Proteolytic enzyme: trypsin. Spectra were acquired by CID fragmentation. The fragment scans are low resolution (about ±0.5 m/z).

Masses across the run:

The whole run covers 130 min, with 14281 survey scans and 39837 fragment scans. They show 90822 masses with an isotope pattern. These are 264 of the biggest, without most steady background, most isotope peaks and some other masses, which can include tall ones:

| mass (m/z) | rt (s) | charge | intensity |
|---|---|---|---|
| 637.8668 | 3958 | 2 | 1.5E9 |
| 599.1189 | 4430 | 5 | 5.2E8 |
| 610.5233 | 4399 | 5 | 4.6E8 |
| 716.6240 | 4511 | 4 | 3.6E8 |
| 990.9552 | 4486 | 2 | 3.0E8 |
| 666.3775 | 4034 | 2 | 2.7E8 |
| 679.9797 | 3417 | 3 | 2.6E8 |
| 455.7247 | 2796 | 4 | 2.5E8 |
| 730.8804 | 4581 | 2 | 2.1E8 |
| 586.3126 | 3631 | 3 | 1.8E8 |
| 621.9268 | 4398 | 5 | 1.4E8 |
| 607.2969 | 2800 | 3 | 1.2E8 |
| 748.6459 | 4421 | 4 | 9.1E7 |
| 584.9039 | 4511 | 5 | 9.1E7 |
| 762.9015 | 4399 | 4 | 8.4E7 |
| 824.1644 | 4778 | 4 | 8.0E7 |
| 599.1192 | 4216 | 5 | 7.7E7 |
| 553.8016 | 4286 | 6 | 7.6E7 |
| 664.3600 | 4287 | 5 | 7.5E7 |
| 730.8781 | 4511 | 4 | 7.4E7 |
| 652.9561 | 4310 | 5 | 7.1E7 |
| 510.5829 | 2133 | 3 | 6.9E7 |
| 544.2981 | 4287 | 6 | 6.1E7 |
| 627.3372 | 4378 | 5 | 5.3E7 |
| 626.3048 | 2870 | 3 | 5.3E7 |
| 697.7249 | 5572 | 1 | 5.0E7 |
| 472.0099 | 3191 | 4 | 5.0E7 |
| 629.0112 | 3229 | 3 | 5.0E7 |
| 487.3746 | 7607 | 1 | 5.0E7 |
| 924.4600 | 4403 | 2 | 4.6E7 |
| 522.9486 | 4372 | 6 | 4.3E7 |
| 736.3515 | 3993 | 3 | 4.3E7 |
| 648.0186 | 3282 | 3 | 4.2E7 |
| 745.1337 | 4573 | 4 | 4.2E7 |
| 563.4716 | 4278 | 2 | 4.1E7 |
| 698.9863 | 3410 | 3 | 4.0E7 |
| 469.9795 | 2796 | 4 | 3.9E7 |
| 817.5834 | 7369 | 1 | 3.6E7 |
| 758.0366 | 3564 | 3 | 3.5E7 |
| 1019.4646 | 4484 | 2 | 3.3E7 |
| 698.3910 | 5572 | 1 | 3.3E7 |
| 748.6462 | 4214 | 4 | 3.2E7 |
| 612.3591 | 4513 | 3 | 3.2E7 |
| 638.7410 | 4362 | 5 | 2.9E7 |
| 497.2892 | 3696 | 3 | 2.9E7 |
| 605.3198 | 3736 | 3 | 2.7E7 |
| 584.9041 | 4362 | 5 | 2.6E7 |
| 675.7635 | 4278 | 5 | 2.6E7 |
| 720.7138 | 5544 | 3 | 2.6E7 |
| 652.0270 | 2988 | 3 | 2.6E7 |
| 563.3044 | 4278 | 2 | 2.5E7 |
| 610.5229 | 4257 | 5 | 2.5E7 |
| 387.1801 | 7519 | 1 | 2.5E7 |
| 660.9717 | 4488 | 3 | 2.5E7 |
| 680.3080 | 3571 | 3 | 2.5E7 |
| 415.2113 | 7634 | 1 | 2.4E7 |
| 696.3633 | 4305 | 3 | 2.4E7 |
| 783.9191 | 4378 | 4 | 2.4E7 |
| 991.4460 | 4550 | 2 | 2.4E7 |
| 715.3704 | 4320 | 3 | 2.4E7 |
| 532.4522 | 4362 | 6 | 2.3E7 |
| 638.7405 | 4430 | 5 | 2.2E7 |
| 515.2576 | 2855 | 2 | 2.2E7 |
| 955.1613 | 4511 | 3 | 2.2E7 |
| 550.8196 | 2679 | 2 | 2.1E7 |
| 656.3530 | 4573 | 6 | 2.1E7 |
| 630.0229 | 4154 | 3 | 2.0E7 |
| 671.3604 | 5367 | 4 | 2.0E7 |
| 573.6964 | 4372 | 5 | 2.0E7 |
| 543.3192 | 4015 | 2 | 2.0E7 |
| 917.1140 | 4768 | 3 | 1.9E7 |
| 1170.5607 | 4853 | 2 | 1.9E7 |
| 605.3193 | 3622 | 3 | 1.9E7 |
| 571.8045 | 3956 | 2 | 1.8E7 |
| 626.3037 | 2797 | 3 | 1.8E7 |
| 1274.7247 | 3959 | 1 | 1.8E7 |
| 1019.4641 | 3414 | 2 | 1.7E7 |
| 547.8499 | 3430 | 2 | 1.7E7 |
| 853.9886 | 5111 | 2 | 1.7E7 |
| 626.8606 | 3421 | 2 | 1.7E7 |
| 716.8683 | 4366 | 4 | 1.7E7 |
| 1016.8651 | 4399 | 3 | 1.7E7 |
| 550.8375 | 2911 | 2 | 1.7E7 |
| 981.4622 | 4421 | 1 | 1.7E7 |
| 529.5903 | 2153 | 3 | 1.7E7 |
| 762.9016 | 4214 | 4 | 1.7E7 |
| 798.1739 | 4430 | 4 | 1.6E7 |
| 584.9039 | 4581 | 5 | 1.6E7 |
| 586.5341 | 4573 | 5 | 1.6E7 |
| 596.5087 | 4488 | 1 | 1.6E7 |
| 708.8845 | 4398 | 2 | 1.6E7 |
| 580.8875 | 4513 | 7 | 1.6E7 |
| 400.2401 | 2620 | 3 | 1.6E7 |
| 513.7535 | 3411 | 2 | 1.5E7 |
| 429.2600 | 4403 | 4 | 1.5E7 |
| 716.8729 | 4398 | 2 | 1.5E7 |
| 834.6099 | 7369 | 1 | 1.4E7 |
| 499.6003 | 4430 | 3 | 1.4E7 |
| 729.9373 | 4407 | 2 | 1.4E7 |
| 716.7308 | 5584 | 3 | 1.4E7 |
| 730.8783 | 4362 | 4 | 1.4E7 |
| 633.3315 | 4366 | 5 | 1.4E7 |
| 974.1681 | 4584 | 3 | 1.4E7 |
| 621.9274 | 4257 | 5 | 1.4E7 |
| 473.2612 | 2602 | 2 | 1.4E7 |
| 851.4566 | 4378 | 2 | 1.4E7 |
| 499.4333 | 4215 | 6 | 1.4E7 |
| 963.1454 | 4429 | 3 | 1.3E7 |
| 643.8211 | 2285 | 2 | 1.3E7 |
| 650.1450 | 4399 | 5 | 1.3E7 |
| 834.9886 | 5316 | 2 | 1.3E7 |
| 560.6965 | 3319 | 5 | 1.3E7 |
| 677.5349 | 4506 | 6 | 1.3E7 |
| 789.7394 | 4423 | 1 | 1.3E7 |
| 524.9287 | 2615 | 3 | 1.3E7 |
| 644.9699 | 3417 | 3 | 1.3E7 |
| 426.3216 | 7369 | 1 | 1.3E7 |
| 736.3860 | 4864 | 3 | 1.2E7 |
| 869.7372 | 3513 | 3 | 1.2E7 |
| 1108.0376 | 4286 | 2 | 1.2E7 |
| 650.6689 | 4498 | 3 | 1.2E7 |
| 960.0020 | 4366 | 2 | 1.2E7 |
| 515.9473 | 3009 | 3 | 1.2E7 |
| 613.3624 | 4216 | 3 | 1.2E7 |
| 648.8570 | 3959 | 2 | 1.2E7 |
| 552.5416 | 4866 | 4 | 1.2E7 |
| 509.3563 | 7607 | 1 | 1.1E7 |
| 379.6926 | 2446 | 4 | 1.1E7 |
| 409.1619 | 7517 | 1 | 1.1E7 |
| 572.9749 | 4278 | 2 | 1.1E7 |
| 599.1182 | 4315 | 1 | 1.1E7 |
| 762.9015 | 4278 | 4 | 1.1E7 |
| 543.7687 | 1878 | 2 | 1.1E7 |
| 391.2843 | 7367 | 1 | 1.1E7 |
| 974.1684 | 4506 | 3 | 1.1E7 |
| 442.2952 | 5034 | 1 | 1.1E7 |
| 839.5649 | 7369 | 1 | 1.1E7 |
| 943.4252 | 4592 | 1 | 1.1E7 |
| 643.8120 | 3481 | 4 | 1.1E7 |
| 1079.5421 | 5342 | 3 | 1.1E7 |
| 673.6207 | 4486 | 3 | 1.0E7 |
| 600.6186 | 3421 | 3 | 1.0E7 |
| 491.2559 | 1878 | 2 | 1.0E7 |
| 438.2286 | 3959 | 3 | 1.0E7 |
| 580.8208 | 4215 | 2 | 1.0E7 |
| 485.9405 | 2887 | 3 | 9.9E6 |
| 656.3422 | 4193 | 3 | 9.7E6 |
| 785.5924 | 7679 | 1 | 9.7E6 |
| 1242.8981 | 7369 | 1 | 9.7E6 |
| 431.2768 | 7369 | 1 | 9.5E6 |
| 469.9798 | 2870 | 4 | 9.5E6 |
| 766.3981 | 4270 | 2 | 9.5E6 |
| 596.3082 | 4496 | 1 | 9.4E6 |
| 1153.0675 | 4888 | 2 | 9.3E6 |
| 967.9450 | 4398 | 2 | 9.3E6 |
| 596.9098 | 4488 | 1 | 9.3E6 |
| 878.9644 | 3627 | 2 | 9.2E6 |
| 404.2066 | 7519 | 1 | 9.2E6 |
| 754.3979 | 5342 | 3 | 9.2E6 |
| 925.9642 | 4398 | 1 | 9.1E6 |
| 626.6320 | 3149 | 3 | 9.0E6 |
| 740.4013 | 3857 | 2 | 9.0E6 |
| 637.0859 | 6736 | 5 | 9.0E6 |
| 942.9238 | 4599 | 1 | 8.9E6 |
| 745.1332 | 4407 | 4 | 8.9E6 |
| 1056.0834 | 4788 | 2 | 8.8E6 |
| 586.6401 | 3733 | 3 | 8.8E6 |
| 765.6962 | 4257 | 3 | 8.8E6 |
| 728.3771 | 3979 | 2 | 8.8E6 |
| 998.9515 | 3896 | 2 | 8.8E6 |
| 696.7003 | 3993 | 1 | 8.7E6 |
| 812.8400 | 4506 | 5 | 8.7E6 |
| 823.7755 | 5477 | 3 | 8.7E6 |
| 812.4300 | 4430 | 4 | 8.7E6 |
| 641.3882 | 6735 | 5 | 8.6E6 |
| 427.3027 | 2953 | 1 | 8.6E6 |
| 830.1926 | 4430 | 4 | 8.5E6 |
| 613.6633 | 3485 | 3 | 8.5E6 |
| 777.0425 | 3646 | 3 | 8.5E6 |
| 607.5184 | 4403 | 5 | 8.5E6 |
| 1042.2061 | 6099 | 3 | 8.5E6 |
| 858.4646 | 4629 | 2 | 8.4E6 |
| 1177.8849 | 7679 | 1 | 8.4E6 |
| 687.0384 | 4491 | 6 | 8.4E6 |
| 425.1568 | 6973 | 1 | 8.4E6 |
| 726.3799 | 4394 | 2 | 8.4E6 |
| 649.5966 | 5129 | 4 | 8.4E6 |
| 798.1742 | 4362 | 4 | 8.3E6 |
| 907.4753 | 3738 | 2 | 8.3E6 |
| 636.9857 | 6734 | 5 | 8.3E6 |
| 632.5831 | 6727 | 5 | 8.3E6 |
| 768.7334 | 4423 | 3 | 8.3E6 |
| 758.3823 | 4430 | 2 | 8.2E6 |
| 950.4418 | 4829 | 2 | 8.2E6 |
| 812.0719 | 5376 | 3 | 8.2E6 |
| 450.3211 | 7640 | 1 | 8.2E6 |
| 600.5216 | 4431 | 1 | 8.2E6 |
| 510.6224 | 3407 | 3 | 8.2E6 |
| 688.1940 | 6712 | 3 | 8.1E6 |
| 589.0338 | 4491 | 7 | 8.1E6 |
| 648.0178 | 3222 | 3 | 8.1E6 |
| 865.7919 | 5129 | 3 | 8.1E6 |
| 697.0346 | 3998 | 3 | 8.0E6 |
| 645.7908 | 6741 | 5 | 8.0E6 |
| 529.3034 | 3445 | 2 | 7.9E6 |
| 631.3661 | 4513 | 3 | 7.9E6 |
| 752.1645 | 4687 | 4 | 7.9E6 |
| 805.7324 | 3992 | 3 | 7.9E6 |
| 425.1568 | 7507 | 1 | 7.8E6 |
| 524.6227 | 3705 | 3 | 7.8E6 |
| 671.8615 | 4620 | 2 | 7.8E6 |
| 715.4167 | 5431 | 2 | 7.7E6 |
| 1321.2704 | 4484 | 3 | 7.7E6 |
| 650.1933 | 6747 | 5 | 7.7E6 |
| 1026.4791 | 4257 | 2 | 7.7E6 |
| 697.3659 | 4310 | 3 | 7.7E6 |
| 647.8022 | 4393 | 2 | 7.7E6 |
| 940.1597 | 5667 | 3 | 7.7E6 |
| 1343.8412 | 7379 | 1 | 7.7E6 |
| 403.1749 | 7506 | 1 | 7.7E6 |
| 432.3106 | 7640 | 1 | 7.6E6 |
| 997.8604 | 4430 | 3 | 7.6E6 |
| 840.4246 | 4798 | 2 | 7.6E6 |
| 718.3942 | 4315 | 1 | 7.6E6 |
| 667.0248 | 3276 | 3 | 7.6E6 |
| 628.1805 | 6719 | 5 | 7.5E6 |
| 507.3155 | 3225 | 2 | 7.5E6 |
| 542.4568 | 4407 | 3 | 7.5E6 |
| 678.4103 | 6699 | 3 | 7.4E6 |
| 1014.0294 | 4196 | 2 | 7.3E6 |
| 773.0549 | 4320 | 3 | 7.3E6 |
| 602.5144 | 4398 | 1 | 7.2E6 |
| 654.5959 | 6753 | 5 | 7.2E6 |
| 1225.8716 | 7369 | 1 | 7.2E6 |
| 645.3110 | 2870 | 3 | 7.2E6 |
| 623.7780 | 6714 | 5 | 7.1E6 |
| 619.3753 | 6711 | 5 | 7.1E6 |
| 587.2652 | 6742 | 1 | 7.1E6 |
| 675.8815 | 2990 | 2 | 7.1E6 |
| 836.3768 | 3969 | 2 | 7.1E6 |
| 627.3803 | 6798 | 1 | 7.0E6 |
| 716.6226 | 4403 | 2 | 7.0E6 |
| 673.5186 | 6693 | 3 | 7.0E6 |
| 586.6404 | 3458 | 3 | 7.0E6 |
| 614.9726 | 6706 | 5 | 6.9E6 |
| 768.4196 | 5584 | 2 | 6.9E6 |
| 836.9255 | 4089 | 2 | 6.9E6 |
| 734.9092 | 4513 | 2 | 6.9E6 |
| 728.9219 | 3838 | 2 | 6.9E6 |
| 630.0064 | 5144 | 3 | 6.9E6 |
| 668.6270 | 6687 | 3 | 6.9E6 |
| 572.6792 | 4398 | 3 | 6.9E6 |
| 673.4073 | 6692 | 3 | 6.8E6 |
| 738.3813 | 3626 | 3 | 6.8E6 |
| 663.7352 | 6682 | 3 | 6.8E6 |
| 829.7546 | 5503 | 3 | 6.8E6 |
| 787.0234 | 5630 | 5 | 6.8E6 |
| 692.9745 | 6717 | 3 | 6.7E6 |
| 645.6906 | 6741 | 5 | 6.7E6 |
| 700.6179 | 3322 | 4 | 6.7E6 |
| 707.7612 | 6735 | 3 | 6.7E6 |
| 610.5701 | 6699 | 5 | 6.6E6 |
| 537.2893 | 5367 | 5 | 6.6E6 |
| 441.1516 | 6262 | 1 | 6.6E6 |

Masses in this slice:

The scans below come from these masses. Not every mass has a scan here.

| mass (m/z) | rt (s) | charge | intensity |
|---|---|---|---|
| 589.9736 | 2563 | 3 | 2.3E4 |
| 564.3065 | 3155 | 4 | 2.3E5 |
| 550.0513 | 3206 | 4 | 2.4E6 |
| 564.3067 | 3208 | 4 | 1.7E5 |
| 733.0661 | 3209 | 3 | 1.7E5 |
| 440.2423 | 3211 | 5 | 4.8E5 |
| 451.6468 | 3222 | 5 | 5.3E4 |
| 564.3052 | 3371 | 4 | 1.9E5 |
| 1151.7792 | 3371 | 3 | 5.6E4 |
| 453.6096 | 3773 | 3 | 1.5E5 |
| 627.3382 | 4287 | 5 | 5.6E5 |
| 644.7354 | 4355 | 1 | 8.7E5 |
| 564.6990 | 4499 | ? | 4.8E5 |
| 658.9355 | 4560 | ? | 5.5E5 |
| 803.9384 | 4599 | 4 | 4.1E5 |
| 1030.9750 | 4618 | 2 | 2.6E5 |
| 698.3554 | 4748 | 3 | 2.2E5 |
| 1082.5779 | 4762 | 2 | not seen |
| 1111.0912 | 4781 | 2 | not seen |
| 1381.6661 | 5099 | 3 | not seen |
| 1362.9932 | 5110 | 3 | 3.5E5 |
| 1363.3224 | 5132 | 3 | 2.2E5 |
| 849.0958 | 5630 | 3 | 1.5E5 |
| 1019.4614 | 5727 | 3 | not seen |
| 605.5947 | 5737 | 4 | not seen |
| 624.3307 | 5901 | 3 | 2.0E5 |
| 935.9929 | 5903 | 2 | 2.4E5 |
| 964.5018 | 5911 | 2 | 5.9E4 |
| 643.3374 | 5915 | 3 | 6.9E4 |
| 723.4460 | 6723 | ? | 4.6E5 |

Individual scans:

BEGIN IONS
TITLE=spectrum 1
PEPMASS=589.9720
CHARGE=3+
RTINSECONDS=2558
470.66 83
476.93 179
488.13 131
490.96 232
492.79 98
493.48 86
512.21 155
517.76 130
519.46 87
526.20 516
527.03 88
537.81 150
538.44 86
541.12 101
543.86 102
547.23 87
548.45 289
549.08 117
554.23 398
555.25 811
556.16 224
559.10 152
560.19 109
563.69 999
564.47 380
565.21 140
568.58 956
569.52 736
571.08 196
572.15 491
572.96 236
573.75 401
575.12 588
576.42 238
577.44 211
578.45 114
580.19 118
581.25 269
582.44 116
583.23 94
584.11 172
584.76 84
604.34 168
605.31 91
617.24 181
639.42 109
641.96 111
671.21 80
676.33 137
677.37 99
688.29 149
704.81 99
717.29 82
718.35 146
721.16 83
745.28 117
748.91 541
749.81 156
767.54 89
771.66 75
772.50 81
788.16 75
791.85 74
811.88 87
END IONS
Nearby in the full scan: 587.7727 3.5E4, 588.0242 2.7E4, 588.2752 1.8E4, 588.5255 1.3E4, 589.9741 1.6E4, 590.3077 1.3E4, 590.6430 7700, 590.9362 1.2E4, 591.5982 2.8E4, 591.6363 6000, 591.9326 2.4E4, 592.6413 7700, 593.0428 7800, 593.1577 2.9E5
Peak assignments: none
Peptide: no peptide assigned

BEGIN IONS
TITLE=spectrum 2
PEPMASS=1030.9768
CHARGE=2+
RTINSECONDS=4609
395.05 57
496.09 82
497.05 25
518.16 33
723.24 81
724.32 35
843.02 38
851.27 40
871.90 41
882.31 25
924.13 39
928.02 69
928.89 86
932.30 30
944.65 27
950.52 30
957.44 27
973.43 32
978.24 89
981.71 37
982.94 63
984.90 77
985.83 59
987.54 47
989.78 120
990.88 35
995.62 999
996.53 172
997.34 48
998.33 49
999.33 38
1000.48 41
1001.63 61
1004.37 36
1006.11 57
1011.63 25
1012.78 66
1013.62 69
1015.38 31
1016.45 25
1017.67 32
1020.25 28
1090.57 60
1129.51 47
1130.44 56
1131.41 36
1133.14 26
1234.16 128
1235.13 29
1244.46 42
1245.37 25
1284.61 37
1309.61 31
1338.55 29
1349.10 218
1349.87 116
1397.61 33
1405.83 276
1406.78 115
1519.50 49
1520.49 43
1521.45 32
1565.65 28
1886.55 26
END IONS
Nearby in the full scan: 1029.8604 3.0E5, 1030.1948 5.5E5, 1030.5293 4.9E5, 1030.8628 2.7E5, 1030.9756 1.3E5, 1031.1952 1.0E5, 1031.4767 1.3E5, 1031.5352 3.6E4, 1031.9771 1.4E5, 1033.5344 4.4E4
Peak assignments: 395.05 [y3], 496.09 [y4], 497.05 [y4 M+1], 723.24 [y6], 724.32 [y6 M+1], 851.27 [y7], 932.30 [b8], 998.33 [y8], 999.33 [y8 M+1], 1129.51 [y9], 1244.46 [y10], 1245.37 [y10 M+1], 1338.55 [b11], 1519.50 [y12], 1520.49 [y12 M+1], 1565.65 [b13]
Peptide: LTVEVDC(+57.02)DMFQNLTGYR (fairly high, 90%)

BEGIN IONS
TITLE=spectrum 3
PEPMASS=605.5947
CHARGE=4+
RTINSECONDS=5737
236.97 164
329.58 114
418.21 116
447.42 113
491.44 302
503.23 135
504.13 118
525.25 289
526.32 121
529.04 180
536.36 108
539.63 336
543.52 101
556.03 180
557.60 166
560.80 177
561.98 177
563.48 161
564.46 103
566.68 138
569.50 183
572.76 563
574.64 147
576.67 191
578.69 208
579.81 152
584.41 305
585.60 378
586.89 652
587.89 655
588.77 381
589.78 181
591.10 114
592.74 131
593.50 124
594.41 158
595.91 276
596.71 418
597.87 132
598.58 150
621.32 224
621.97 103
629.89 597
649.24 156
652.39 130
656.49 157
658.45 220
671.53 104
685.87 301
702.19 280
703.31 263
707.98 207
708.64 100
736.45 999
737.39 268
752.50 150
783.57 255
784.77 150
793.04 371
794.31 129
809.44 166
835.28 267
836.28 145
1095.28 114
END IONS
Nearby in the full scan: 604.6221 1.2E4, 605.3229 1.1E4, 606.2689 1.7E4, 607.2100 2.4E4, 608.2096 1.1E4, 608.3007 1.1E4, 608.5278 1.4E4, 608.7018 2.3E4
Peak assignments: 236.97 [b2], 418.21 [b8 2+], 491.44 [y13 3+], 525.25 [b10 2+], 536.36 [y9 2+], 621.32 [b6 or y11 2+], 685.87 [y12 2+], 736.45 [b7 or y13 2+], 793.04 [y14 2+], 835.28 [b8], 836.28 [b8 M+1]
Peptide: VHAELADVLTEAVVD(+57.02)SILAIRK (very low, 20%); alternatively VHAELADVLTE(+57.02)AVVDSILAIRK (very low, 10%)

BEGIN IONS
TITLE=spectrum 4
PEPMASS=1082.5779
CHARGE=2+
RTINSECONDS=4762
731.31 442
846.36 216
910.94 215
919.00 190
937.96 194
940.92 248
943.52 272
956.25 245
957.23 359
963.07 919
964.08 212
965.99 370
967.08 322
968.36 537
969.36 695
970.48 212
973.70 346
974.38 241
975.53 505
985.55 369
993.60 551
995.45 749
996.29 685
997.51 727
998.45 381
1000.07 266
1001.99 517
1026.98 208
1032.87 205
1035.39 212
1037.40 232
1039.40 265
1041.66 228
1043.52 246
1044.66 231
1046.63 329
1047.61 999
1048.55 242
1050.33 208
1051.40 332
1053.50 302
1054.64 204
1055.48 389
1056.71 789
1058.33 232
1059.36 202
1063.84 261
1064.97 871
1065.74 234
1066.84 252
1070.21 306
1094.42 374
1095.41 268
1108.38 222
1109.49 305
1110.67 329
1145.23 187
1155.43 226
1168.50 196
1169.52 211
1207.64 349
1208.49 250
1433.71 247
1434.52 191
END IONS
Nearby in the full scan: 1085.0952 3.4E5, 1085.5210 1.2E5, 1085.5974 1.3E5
Peak assignments: 731.31 [y6 or b8], 846.36 [y7], 940.92 [y17 2+], 993.60 [y8], 997.51 [y18 2+], 1094.42 [y9], 1095.41 [y9 M+1], 1207.64 [y10], 1208.49 [y10 M+1], 1433.71 [y12 or b14]
Peptide: GILSGTSDLLLTFDEAEVRK (fairly high, 90%)

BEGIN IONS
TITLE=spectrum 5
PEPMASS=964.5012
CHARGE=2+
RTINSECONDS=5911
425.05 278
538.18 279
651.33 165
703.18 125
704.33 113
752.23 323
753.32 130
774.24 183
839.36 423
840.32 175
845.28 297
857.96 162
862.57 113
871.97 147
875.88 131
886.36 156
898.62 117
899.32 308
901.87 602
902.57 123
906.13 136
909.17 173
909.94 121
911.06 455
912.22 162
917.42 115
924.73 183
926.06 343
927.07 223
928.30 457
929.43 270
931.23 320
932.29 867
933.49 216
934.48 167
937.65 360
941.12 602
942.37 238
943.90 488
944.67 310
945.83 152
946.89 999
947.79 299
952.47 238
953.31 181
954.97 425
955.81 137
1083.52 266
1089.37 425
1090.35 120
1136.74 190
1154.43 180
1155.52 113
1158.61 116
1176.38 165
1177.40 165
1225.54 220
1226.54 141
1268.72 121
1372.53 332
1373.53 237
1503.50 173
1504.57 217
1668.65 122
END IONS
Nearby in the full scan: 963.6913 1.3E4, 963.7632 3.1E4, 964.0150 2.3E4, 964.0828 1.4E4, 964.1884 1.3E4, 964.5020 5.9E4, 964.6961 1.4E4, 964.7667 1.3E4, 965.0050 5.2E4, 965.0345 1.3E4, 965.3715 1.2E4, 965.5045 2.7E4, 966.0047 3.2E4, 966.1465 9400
Peak assignments: 425.05 [y3], 538.18 [y4], 651.33 [y5], 703.18 [b7], 752.23 [y6], 753.32 [y6 M+1], 774.24 [b8], 839.36 [y7], 840.32 [y7 M+1], 845.28 [b9], 952.47 [y8], 953.31 [y8 M+1], 1083.52 [y9], 1089.37 [b11], 1090.35 [b11 M+1], 1154.43 [y10], 1155.52 [y10 M+1], 1176.38 [b12], 1225.54 [y11], 1226.54 [y11 M+1], 1372.53 [b14-H2O], 1373.53 [b14-H2O M+1], 1668.65 [y16]
Peptide: (+57.02)-AMTTGAIAAMLSTILYSR (medium, 70%)

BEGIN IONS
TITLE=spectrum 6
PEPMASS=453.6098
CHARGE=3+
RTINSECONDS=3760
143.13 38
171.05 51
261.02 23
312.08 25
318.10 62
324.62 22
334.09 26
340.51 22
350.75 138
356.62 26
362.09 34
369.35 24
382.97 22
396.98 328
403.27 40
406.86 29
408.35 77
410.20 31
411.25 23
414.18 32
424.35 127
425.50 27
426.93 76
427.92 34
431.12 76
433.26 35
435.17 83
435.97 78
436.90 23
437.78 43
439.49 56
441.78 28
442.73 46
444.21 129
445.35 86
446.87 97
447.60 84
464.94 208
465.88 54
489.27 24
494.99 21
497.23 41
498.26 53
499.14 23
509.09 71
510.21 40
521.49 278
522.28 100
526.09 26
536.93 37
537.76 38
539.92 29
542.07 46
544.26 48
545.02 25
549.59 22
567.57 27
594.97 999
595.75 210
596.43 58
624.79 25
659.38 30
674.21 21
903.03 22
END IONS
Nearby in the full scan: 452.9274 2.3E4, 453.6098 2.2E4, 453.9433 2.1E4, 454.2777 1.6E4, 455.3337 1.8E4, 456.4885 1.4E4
Peak assignments: 143.13 [a2], 171.05 [b2], 318.10 [b3], 350.75 [y6 2+], 396.98 [y10 3+], 408.35 [y7 2+], 431.12 [b4], 444.21 [y4], 447.60 [precursor-H2O 3+], 464.94 [y8 2+], 521.49 [y9 2+], 544.26 [b5], 594.97 [y10 2+], 659.38 [b6]
Peptide: GLFIIDAK(+57.02)GVLR (medium, 70%)

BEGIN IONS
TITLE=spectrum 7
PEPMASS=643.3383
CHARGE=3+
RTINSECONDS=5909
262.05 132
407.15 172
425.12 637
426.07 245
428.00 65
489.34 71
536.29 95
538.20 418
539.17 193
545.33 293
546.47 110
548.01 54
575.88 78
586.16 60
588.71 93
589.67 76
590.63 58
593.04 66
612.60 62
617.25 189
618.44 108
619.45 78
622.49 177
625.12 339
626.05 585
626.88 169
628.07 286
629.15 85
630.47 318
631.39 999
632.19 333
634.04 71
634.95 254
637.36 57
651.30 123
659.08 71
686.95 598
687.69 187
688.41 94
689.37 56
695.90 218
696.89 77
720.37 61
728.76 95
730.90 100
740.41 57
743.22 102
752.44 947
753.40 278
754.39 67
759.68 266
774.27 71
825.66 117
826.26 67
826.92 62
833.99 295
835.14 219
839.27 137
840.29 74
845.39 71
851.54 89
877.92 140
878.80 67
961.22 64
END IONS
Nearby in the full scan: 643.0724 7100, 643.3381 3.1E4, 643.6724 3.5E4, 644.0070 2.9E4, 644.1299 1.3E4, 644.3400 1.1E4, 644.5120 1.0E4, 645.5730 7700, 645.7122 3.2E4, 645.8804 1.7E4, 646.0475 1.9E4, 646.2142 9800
Peak assignments: 262.05 [y2], 407.15 [y3-H2O], 425.12 [y3], 426.07 [y3 M+1], 536.29 [b11-H2O 2+], 538.20 [y4], 539.17 [y4 M+1], 545.33 [b11 2+], 588.71 [b12 2+], 630.47 [b13-H2O 2+], 651.30 [y5], 686.95 [b14-H2O 2+], 695.90 [b14 2+], 752.44 [y6 or b15 2+], 774.27 [b8], 833.99 [b16 2+], 839.27 [y7], 840.29 [y7 M+1], 845.39 [b9], 877.92 [b17 2+]
Peptide: (+57.02)-AMTTGAIAAMLSTILYSR (medium, 65%); alternatively AM(+57.02)TTGAIAAMLSTILYSR (very low, 5%)

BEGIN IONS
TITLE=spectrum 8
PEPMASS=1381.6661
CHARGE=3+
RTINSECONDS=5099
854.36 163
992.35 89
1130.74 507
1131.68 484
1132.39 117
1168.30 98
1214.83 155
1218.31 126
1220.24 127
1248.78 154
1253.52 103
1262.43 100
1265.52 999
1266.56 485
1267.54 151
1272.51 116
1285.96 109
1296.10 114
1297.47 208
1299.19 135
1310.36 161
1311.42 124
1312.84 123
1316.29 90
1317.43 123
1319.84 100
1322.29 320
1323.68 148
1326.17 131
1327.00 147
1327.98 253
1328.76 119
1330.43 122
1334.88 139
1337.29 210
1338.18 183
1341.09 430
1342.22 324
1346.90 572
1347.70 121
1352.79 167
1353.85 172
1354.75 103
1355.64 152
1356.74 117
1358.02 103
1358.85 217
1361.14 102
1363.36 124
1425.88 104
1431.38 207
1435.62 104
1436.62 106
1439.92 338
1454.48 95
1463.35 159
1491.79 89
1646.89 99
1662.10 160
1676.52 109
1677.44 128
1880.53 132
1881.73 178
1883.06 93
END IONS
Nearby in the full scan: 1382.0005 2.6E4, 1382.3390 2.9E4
Peak assignments: 992.35 [b9], 1168.30 [b21-H2O 2+ or y10], 1265.52 [y11], 1266.56 [y11 M+1], 1327.00 [b24 2+], 1439.92 [b26 2+], 1463.35 [y26 2+], 1491.79 [y13], 1646.89 [b15], 1676.52 [b30 2+], 1883.06 [y34 2+]
Peptide: (+57.02)-AYSGSQIDILIDQGKDDEFLSNGQLLPDNFIAAC(+57.02)TEK (very low, 35%)

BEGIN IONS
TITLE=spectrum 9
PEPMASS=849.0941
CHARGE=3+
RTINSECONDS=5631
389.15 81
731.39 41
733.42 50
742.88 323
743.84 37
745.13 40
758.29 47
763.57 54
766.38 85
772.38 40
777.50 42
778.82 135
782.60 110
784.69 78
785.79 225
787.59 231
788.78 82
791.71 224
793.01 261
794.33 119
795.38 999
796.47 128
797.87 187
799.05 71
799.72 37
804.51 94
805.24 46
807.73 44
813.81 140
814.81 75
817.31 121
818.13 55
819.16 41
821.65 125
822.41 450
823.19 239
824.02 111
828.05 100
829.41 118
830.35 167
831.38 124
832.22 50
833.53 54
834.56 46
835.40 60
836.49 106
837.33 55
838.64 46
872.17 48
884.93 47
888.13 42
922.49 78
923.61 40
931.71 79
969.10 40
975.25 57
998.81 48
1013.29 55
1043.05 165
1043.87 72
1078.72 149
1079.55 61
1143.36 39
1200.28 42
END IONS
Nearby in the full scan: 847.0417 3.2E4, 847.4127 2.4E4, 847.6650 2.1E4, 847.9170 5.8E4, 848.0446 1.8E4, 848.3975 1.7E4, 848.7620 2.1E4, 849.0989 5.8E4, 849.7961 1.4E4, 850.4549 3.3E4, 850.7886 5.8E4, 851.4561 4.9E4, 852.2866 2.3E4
Peak assignments: 794.33 [y18 2+ or b29-H2O 3+], 822.41 [y19 2+], 830.35 [b10]
Peptide: LSSVASNGGGAGGAGGGAAGDKDTKSGPLK at M+1 (low, 60%)

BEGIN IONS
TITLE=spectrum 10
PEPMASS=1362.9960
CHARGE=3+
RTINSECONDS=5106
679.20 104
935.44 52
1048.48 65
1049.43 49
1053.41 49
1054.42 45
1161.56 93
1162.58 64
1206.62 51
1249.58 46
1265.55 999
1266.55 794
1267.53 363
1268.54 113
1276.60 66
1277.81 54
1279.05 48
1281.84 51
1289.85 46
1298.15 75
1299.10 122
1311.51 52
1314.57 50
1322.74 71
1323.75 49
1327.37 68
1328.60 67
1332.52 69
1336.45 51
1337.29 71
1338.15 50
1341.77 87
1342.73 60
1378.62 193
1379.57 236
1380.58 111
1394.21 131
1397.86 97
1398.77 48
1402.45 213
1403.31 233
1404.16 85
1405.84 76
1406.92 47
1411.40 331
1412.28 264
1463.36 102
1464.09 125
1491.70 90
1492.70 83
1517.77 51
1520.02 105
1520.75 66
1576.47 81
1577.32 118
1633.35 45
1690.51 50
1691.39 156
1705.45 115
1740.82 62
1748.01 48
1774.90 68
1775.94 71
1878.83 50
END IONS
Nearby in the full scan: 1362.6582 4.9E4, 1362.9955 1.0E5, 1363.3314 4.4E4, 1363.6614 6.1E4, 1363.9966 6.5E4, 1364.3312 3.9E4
Peak assignments: 679.20 [y6], 935.44 [b9], 1053.41 [y9], 1161.56 [b11], 1162.58 [b11 M+1], 1265.55 [y11], 1266.55 [y11 M+1], 1276.60 [b12], 1298.15 [b24 2+], 1341.77 [y24 2+], 1378.62 [y12], 1402.45 [b26-H2O 2+ or b26-NH3 2+], 1405.84 [y25 2+], 1411.40 [b26 2+], 1463.36 [y26 2+], 1491.70 [y13], 1492.70 [y13 M+1], 1520.02 [y27 2+], 1576.47 [y28 2+], 1690.51 [y30 2+]
Peptide: AYSGSQIDILIDQGKDDEFLSNGQLLPDNFIAAC(+57.02)TEK at M+1 (low, 45%); alternatively AYSGSQIDILIDQGKDDEFLSN(+0.98)GQLLPDNFIAAC(+57.02)TEK (very low, 30%); alternatively AYSGSQIDILIDQGKDDEFLSNGQLLPDN(+0.98)FIAAC(+57.02)TEK (very low, 10%)

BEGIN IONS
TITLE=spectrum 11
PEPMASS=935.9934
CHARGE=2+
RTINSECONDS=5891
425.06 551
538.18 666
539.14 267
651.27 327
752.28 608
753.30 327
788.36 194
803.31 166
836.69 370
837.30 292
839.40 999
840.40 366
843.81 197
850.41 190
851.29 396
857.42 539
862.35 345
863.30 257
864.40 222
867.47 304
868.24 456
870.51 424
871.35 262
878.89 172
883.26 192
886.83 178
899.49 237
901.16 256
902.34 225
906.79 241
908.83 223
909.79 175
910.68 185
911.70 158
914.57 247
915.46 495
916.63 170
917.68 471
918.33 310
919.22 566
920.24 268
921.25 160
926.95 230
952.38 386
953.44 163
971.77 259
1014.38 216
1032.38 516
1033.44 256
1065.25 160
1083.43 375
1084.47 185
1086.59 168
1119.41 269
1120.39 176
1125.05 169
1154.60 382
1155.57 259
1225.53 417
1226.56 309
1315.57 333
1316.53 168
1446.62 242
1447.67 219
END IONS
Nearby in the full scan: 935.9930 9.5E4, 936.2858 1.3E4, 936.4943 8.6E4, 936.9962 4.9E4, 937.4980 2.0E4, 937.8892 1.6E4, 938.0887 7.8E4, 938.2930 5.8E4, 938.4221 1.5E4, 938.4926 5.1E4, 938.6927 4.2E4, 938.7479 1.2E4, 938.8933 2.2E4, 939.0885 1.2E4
Peak assignments: 425.06 [y3], 538.18 [y4], 539.14 [y4 M+1], 651.27 [y5], 752.28 [y6], 753.30 [y6 M+1], 788.36 [b9], 839.40 [y7], 840.40 [y7 M+1], 919.22 [b10], 920.24 [b10 M+1], 926.95 [precursor-H2O 2+], 952.38 [y8], 953.44 [y8 M+1], 1014.38 [b11-H2O], 1032.38 [b11], 1033.44 [b11 M+1], 1083.43 [y9], 1084.47 [y9 M+1], 1119.41 [b12], 1120.39 [b12 M+1], 1154.60 [y10], 1155.57 [y10 M+1], 1225.53 [y11], 1226.56 [y11 M+1], 1315.57 [b14-H2O], 1316.53 [b14-H2O M+1], 1446.62 [b15], 1447.67 [b15 M+1]
Peptide: AMTTGAIAAMLSTILYSR (high, 99%)

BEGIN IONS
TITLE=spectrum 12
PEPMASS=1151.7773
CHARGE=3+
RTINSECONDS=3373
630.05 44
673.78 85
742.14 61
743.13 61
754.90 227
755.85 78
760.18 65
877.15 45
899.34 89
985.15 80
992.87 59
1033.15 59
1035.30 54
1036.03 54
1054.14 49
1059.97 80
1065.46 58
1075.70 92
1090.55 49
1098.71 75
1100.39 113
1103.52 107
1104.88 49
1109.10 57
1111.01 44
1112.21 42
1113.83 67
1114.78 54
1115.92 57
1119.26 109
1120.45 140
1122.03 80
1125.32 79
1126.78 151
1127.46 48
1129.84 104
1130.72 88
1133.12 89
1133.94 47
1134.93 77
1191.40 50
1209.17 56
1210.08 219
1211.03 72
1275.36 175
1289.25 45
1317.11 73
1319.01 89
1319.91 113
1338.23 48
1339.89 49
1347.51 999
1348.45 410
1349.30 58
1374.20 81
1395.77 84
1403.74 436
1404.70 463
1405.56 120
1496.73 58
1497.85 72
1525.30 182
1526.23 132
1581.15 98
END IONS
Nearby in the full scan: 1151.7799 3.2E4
Peak assignments: 673.78 [y11 2+], 760.18 [b6], 1035.30 [b9], 1065.46 [y17 2+], 1129.84 [y18 2+], 1210.08 [y19 2+], 1275.36 [y20 2+], 1289.25 [b21 2+], 1319.01 [y21 2+], 1347.51 [y22 2+], 1403.74 [y23 2+]
Peptide: C(+57.02)DQGWLGSMC(+57.02)EC(+57.02)SEEDYRPSQ(+0.98)QEEC(+57.02)SPK (low, 55%); alternatively C(+57.02)DQGWLGSMC(+57.02)EC(+57.02)SEEDYRPSQQ(+0.98)EEC(+57.02)SPK (very low, 30%)

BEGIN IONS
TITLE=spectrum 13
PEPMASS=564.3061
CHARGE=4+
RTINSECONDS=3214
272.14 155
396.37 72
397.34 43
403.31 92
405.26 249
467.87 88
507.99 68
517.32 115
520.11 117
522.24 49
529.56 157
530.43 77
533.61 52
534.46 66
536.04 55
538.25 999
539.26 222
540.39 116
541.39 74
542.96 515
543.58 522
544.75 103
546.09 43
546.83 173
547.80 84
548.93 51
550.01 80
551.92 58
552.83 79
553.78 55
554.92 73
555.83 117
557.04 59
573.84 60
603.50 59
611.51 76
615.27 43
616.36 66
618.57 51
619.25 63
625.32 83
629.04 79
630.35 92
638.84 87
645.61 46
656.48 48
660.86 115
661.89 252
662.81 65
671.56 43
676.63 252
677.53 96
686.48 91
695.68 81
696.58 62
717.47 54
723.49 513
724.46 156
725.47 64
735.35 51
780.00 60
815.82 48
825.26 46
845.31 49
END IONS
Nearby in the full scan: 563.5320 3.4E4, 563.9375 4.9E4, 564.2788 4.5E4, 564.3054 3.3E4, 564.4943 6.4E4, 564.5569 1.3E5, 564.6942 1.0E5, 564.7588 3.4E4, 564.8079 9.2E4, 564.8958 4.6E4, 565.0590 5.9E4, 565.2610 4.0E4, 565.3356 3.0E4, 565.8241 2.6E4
Peak assignments: 272.14 [y2], 403.31 [b6 2+], 405.26 [y7 2+], 467.87 [b7 2+], 517.32 [b8 2+], 538.25 [y4], 539.26 [y4 M+1], 554.92 [y10 2+], 573.84 [b9 2+], 611.51 [y11 2+], 625.32 [y5], 630.35 [b10 2+], 660.86 [y12 2+], 661.89 [b17 3+], 723.49 [b12 2+], 780.00 [b13 2+]
Peptide: (+57.02)-NLLNRHEVILADIASHEPR (low, 45%); alternatively NLLNRH(+57.02)EVILADIASHEPR (very low, 25%)

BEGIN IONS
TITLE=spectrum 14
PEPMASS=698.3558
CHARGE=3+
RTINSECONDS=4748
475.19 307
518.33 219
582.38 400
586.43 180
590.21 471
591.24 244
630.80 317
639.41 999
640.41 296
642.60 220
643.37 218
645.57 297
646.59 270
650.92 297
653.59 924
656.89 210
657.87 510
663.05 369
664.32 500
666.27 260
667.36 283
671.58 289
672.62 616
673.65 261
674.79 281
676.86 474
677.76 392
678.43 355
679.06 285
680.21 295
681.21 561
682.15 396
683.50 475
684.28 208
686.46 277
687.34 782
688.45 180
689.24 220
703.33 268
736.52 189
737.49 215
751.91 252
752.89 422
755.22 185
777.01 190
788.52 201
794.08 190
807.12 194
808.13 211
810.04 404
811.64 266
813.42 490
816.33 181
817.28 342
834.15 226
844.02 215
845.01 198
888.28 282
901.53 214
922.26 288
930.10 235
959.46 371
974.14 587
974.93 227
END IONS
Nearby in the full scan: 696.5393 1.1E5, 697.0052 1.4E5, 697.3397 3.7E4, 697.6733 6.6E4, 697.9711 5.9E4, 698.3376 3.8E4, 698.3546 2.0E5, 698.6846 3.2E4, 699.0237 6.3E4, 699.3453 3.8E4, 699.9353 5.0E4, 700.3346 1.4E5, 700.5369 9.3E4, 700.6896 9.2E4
Peak assignments: none
Peptide: not identified

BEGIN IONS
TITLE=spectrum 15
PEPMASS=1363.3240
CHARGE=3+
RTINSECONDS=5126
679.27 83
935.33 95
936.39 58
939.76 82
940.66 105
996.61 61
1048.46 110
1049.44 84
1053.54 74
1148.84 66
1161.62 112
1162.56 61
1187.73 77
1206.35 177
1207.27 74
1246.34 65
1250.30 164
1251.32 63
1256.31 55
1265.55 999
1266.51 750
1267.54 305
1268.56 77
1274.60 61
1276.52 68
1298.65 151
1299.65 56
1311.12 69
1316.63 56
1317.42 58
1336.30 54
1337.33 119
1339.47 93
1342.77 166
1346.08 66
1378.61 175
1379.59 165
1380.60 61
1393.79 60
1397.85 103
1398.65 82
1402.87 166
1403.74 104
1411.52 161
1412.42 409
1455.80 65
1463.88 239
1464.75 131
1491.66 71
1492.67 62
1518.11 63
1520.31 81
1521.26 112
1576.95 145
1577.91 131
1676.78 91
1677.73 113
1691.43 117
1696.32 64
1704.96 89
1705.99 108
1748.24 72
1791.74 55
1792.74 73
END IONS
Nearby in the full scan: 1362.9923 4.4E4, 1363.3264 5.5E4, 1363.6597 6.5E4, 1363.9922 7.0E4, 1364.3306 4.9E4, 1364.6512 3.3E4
Peak assignments: 679.27 [y6], 935.33 [b9], 936.39 [b9 M+1], 996.61 [y18 2+], 1048.46 [b10 or b19 2+], 1053.54 [y9], 1148.84 [b21 2+], 1161.62 [b11], 1162.56 [b11 M+1], 1206.35 [b22 2+], 1265.55 [y11], 1266.51 [y11 M+1], 1276.52 [b12], 1298.65 [b24 2+], 1339.47 [y36 3+], 1346.08 [b25-H2O 2+], 1378.61 [y12], 1379.59 [y12 M+1], 1402.87 [b26-H2O 2+], 1411.52 [b26 2+], 1463.88 [y26 2+], 1491.66 [y13], 1492.67 [y13 M+1], 1520.31 [y27 2+], 1576.95 [y28 2+], 1676.78 [y15], 1677.73 [y15 M+1], 1704.96 [b31 2+ or b16], 1791.74 [y16], 1792.74 [y16 M+1]
Peptide: AYSGSQIDILIDQGKDDEFLSN(+0.98)GQLLPDNFIAAC(+57.02)TEK at M+1 (fairly high, 85%)

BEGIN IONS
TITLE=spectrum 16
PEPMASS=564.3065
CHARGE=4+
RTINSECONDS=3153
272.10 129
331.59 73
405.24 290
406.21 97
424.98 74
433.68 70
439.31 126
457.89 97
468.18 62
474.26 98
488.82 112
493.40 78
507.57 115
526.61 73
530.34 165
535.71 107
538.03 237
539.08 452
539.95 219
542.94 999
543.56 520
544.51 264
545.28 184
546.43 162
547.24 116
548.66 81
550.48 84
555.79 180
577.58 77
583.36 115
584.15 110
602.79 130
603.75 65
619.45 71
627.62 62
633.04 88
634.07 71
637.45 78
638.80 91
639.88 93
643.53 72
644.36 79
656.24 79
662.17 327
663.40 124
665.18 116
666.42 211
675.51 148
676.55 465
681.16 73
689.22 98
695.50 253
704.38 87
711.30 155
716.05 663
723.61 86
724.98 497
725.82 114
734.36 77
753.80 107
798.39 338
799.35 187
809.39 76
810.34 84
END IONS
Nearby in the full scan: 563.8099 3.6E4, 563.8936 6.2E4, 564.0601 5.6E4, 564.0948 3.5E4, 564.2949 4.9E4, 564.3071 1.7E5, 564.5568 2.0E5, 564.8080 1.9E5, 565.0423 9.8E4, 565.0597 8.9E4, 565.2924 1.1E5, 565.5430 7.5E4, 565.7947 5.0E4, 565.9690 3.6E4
Peak assignments: none
Peptide: unknown

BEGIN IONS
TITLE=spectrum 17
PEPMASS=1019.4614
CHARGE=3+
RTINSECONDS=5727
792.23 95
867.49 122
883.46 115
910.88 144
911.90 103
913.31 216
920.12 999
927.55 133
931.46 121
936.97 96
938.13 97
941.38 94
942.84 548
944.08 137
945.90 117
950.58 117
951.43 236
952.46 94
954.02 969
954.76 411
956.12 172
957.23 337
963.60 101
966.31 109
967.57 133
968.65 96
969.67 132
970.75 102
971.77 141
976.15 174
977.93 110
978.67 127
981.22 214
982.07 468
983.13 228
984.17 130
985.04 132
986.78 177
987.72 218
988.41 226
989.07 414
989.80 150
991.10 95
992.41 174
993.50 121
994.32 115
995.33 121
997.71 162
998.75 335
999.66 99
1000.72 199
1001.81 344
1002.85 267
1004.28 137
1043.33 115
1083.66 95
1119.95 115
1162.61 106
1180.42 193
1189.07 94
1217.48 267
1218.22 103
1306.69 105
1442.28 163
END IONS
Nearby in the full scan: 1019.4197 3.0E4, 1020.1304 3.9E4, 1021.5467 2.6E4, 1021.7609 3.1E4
Peak assignments: 792.23 [y6], 987.72 [b18 2+ or y16-H2O 2+], 1083.66 [y8], 1180.42 [b11], 1306.69 [y22 2+]
Peptide: DISEFGEAESDIHDLVSEYQQFQDVR (very low, 25%)

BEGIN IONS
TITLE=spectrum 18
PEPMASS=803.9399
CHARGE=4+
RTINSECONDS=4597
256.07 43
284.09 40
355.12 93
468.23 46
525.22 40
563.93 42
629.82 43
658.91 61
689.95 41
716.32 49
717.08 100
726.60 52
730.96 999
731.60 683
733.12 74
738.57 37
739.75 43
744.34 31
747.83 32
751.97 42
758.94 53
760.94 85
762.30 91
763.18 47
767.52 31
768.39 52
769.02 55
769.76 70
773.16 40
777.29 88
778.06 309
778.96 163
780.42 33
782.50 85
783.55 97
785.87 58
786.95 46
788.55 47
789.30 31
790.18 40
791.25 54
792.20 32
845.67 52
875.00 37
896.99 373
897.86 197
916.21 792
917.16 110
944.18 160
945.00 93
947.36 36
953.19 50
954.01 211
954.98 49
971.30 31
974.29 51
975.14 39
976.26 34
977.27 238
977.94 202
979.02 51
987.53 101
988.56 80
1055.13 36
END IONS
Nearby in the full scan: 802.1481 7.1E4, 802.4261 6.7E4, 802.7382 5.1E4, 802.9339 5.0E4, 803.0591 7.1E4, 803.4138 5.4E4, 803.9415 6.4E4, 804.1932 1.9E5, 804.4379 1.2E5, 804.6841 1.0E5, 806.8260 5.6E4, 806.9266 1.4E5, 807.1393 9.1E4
Peak assignments: 284.09 [b2], 355.12 [b3], 468.23 [b4], 525.22 [b5], 762.30 [b15 2+ or b8-H2O], 780.42 [b8], 896.99 [y25 3+], 916.21 [y26 3+], 944.18 [y17 2+], 977.27 [y28 3+], 987.53 [y18 2+]
Peptide: (+57.02)-IIALGPTGAQFLSPVIVEIPHFASHGRGDR (very low, 25%)

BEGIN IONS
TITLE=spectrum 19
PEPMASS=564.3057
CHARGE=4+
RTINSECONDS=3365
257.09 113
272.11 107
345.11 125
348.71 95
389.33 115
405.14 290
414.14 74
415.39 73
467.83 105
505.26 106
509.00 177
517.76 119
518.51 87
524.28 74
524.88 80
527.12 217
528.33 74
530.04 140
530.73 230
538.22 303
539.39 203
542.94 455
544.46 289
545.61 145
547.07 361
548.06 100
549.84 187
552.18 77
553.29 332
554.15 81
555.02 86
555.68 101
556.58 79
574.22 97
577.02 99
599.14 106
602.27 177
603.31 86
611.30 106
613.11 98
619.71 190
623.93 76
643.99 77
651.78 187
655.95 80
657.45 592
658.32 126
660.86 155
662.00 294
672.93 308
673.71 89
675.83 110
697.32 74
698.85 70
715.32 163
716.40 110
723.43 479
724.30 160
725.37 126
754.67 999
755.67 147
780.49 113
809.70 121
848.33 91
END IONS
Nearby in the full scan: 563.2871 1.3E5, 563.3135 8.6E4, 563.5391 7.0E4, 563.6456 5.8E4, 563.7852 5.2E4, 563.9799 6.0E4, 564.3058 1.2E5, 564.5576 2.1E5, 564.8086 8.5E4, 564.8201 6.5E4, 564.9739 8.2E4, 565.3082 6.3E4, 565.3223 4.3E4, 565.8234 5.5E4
Peak assignments: 272.11 [y2], 467.83 [b7 2+], 538.22 [y4], 555.02 [y10 2+], 611.30 [y11 2+], 660.86 [y12 2+], 723.43 [b12 2+]
Peptide: (+57.02)-NLLNRHEVILADIASHEPR (very low, 35%); alternatively NLLNRH(+57.02)EVILADIASHEPR (very low, 15%)

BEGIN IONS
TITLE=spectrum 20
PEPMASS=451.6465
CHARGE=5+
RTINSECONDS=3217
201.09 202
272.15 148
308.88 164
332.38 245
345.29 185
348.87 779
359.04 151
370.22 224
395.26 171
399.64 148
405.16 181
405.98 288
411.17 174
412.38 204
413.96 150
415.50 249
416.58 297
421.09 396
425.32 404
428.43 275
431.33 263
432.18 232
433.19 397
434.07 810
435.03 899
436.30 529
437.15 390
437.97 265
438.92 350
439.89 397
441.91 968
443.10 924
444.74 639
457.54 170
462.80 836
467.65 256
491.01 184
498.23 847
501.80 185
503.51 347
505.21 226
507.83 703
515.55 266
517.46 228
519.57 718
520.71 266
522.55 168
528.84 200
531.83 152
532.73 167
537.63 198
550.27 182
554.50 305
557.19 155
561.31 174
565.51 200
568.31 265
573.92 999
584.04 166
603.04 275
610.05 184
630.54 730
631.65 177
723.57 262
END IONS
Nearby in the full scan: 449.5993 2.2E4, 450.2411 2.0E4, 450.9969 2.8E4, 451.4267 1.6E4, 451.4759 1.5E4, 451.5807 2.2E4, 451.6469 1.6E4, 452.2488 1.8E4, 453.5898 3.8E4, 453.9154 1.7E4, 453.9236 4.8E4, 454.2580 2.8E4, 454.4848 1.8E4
Peak assignments: 272.15 [y2], 348.87 [y6 2+], 370.22 [a3 or y10 3+], 498.23 [y9 2+], 517.46 [b8 2+], 573.92 [b9 2+], 630.54 [b10 2+], 723.57 [b12 2+]
Peptide: (+57.02)-NLLNRHEVILADIASHEPR (very low, 35%); alternatively NLLNRH(+57.02)EVILADIASHEPR (very low, 25%); alternatively NLLNRHE(+57.02)VILADIASHEPR (very low, 5%)

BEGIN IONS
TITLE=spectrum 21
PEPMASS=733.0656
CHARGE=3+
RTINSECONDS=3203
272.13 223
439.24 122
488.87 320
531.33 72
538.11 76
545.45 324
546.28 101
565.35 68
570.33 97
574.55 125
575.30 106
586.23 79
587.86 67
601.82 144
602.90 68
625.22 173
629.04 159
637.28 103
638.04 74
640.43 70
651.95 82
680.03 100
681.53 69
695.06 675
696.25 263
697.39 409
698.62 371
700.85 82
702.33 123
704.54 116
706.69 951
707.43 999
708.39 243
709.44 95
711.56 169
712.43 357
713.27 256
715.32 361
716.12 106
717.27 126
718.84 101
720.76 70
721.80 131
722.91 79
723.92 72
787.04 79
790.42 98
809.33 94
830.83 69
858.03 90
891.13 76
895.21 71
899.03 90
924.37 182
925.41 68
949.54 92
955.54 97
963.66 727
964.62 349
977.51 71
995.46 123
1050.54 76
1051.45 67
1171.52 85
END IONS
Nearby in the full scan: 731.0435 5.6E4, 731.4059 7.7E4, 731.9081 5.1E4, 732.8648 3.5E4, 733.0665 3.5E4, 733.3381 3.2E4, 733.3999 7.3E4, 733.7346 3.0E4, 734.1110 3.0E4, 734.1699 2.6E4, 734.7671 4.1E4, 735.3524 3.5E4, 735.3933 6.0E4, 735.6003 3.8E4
Peak assignments: 272.13 [y2], 439.24 [b7 2+], 488.87 [b8 2+], 538.11 [y4], 545.45 [b9 2+], 601.82 [b10 2+], 625.22 [y5], 637.28 [b11 2+], 695.06 [b12 2+], 696.25 [y6], 787.04 [b14 2+], 809.33 [y7], 899.03 [b16 2+], 924.37 [y8], 925.41 [y8 M+1], 963.66 [b17 2+], 995.46 [y9]
Peptide: NLLNRHEVILADIASHEPR (high, 99%)

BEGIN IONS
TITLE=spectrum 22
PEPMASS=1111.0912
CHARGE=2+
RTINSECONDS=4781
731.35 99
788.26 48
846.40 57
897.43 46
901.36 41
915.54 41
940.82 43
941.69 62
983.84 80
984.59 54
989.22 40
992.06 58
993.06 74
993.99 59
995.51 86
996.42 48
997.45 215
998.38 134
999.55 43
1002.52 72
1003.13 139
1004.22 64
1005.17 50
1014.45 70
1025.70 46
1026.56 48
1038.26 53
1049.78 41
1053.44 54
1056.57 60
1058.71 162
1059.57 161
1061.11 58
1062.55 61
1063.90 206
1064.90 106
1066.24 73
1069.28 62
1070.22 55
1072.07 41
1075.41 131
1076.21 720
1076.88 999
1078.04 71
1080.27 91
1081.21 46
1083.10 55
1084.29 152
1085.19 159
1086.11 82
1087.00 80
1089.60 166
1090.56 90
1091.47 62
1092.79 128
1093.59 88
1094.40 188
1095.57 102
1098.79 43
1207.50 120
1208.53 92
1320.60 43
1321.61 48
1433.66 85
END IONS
Compared with scan 4, the neutral mass is about 57.03 Da heavier. The peaks in common include that scan's y7, y9 and y10.
Peak assignments: 731.35 [y6], 788.26 [b8], 846.40 [y7], 901.36 [b9], 1014.45 [b10], 1094.40 [y9], 1095.57 [y9 M+1], 1207.50 [y10], 1208.53 [y10 M+1], 1320.60 [y11], 1433.66 [y12]
Peptide: (+57.02)-GILSGTSDLLLTFDEAEVRK (medium, 75%)

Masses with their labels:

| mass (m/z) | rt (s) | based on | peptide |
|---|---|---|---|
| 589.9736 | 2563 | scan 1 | unassigned |
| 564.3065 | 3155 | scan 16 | unassigned |
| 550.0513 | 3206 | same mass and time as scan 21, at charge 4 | NLLNRHEVILADIASHEPR |
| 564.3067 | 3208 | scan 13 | (+57.02)-NLLNRHEVILADIASHEPR (only a guess) |
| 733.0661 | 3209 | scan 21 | NLLNRHEVILADIASHEPR |
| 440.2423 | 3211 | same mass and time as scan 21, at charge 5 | NLLNRHEVILADIASHEPR |
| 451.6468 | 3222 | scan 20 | (+57.02)-NLLNRHEVILADIASHEPR (only a guess) |
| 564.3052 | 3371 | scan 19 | (+57.02)-NLLNRHEVILADIASHEPR (only a guess) |
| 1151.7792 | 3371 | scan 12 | C(+57.02)DQGWLGSMC(+57.02)EC(+57.02)SEEDYRPSQ(+0.98)QEEC(+57.02)SPK (site uncertain) |
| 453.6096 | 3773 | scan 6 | GLFIIDAK(+57.02)GVLR (uncertain) |
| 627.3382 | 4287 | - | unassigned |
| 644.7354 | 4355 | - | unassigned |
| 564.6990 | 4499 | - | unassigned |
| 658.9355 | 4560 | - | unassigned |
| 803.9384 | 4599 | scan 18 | (+57.02)-IIALGPTGAQFLSPVIVEIPHFASHGRGDR (only a guess) |
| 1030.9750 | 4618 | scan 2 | LTVEVDC(+57.02)DMFQNLTGYR |
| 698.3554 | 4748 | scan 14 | unassigned |
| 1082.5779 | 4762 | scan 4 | GILSGTSDLLLTFDEAEVRK |
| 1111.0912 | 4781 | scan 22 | (+57.02)-GILSGTSDLLLTFDEAEVRK (uncertain) |
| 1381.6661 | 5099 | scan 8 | (+57.02)-AYSGSQIDILIDQGKDDEFLSNGQLLPDNFIAAC(+57.02)TEK (only a guess) |
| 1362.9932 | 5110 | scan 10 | AYSGSQIDILIDQGKDDEFLSNGQLLPDNFIAAC(+57.02)TEK at M+1 (modification uncertain) |
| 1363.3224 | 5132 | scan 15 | AYSGSQIDILIDQGKDDEFLSN(+0.98)GQLLPDNFIAAC(+57.02)TEK at M+1 |
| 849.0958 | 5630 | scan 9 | LSSVASNGGGAGGAGGGAAGDKDTKSGPLK at M+1 (uncertain) |
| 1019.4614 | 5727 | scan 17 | DISEFGEAESDIHDLVSEYQQFQDVR (only a guess) |
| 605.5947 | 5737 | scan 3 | VHAELADVLTEAVVD(+57.02)SILAIRK (only a guess) |
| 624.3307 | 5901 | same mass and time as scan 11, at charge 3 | AMTTGAIAAMLSTILYSR |
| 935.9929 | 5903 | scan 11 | AMTTGAIAAMLSTILYSR |
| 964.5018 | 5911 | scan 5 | (+57.02)-AMTTGAIAAMLSTILYSR (uncertain) |
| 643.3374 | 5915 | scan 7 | (+57.02)-AMTTGAIAAMLSTILYSR (uncertain) |
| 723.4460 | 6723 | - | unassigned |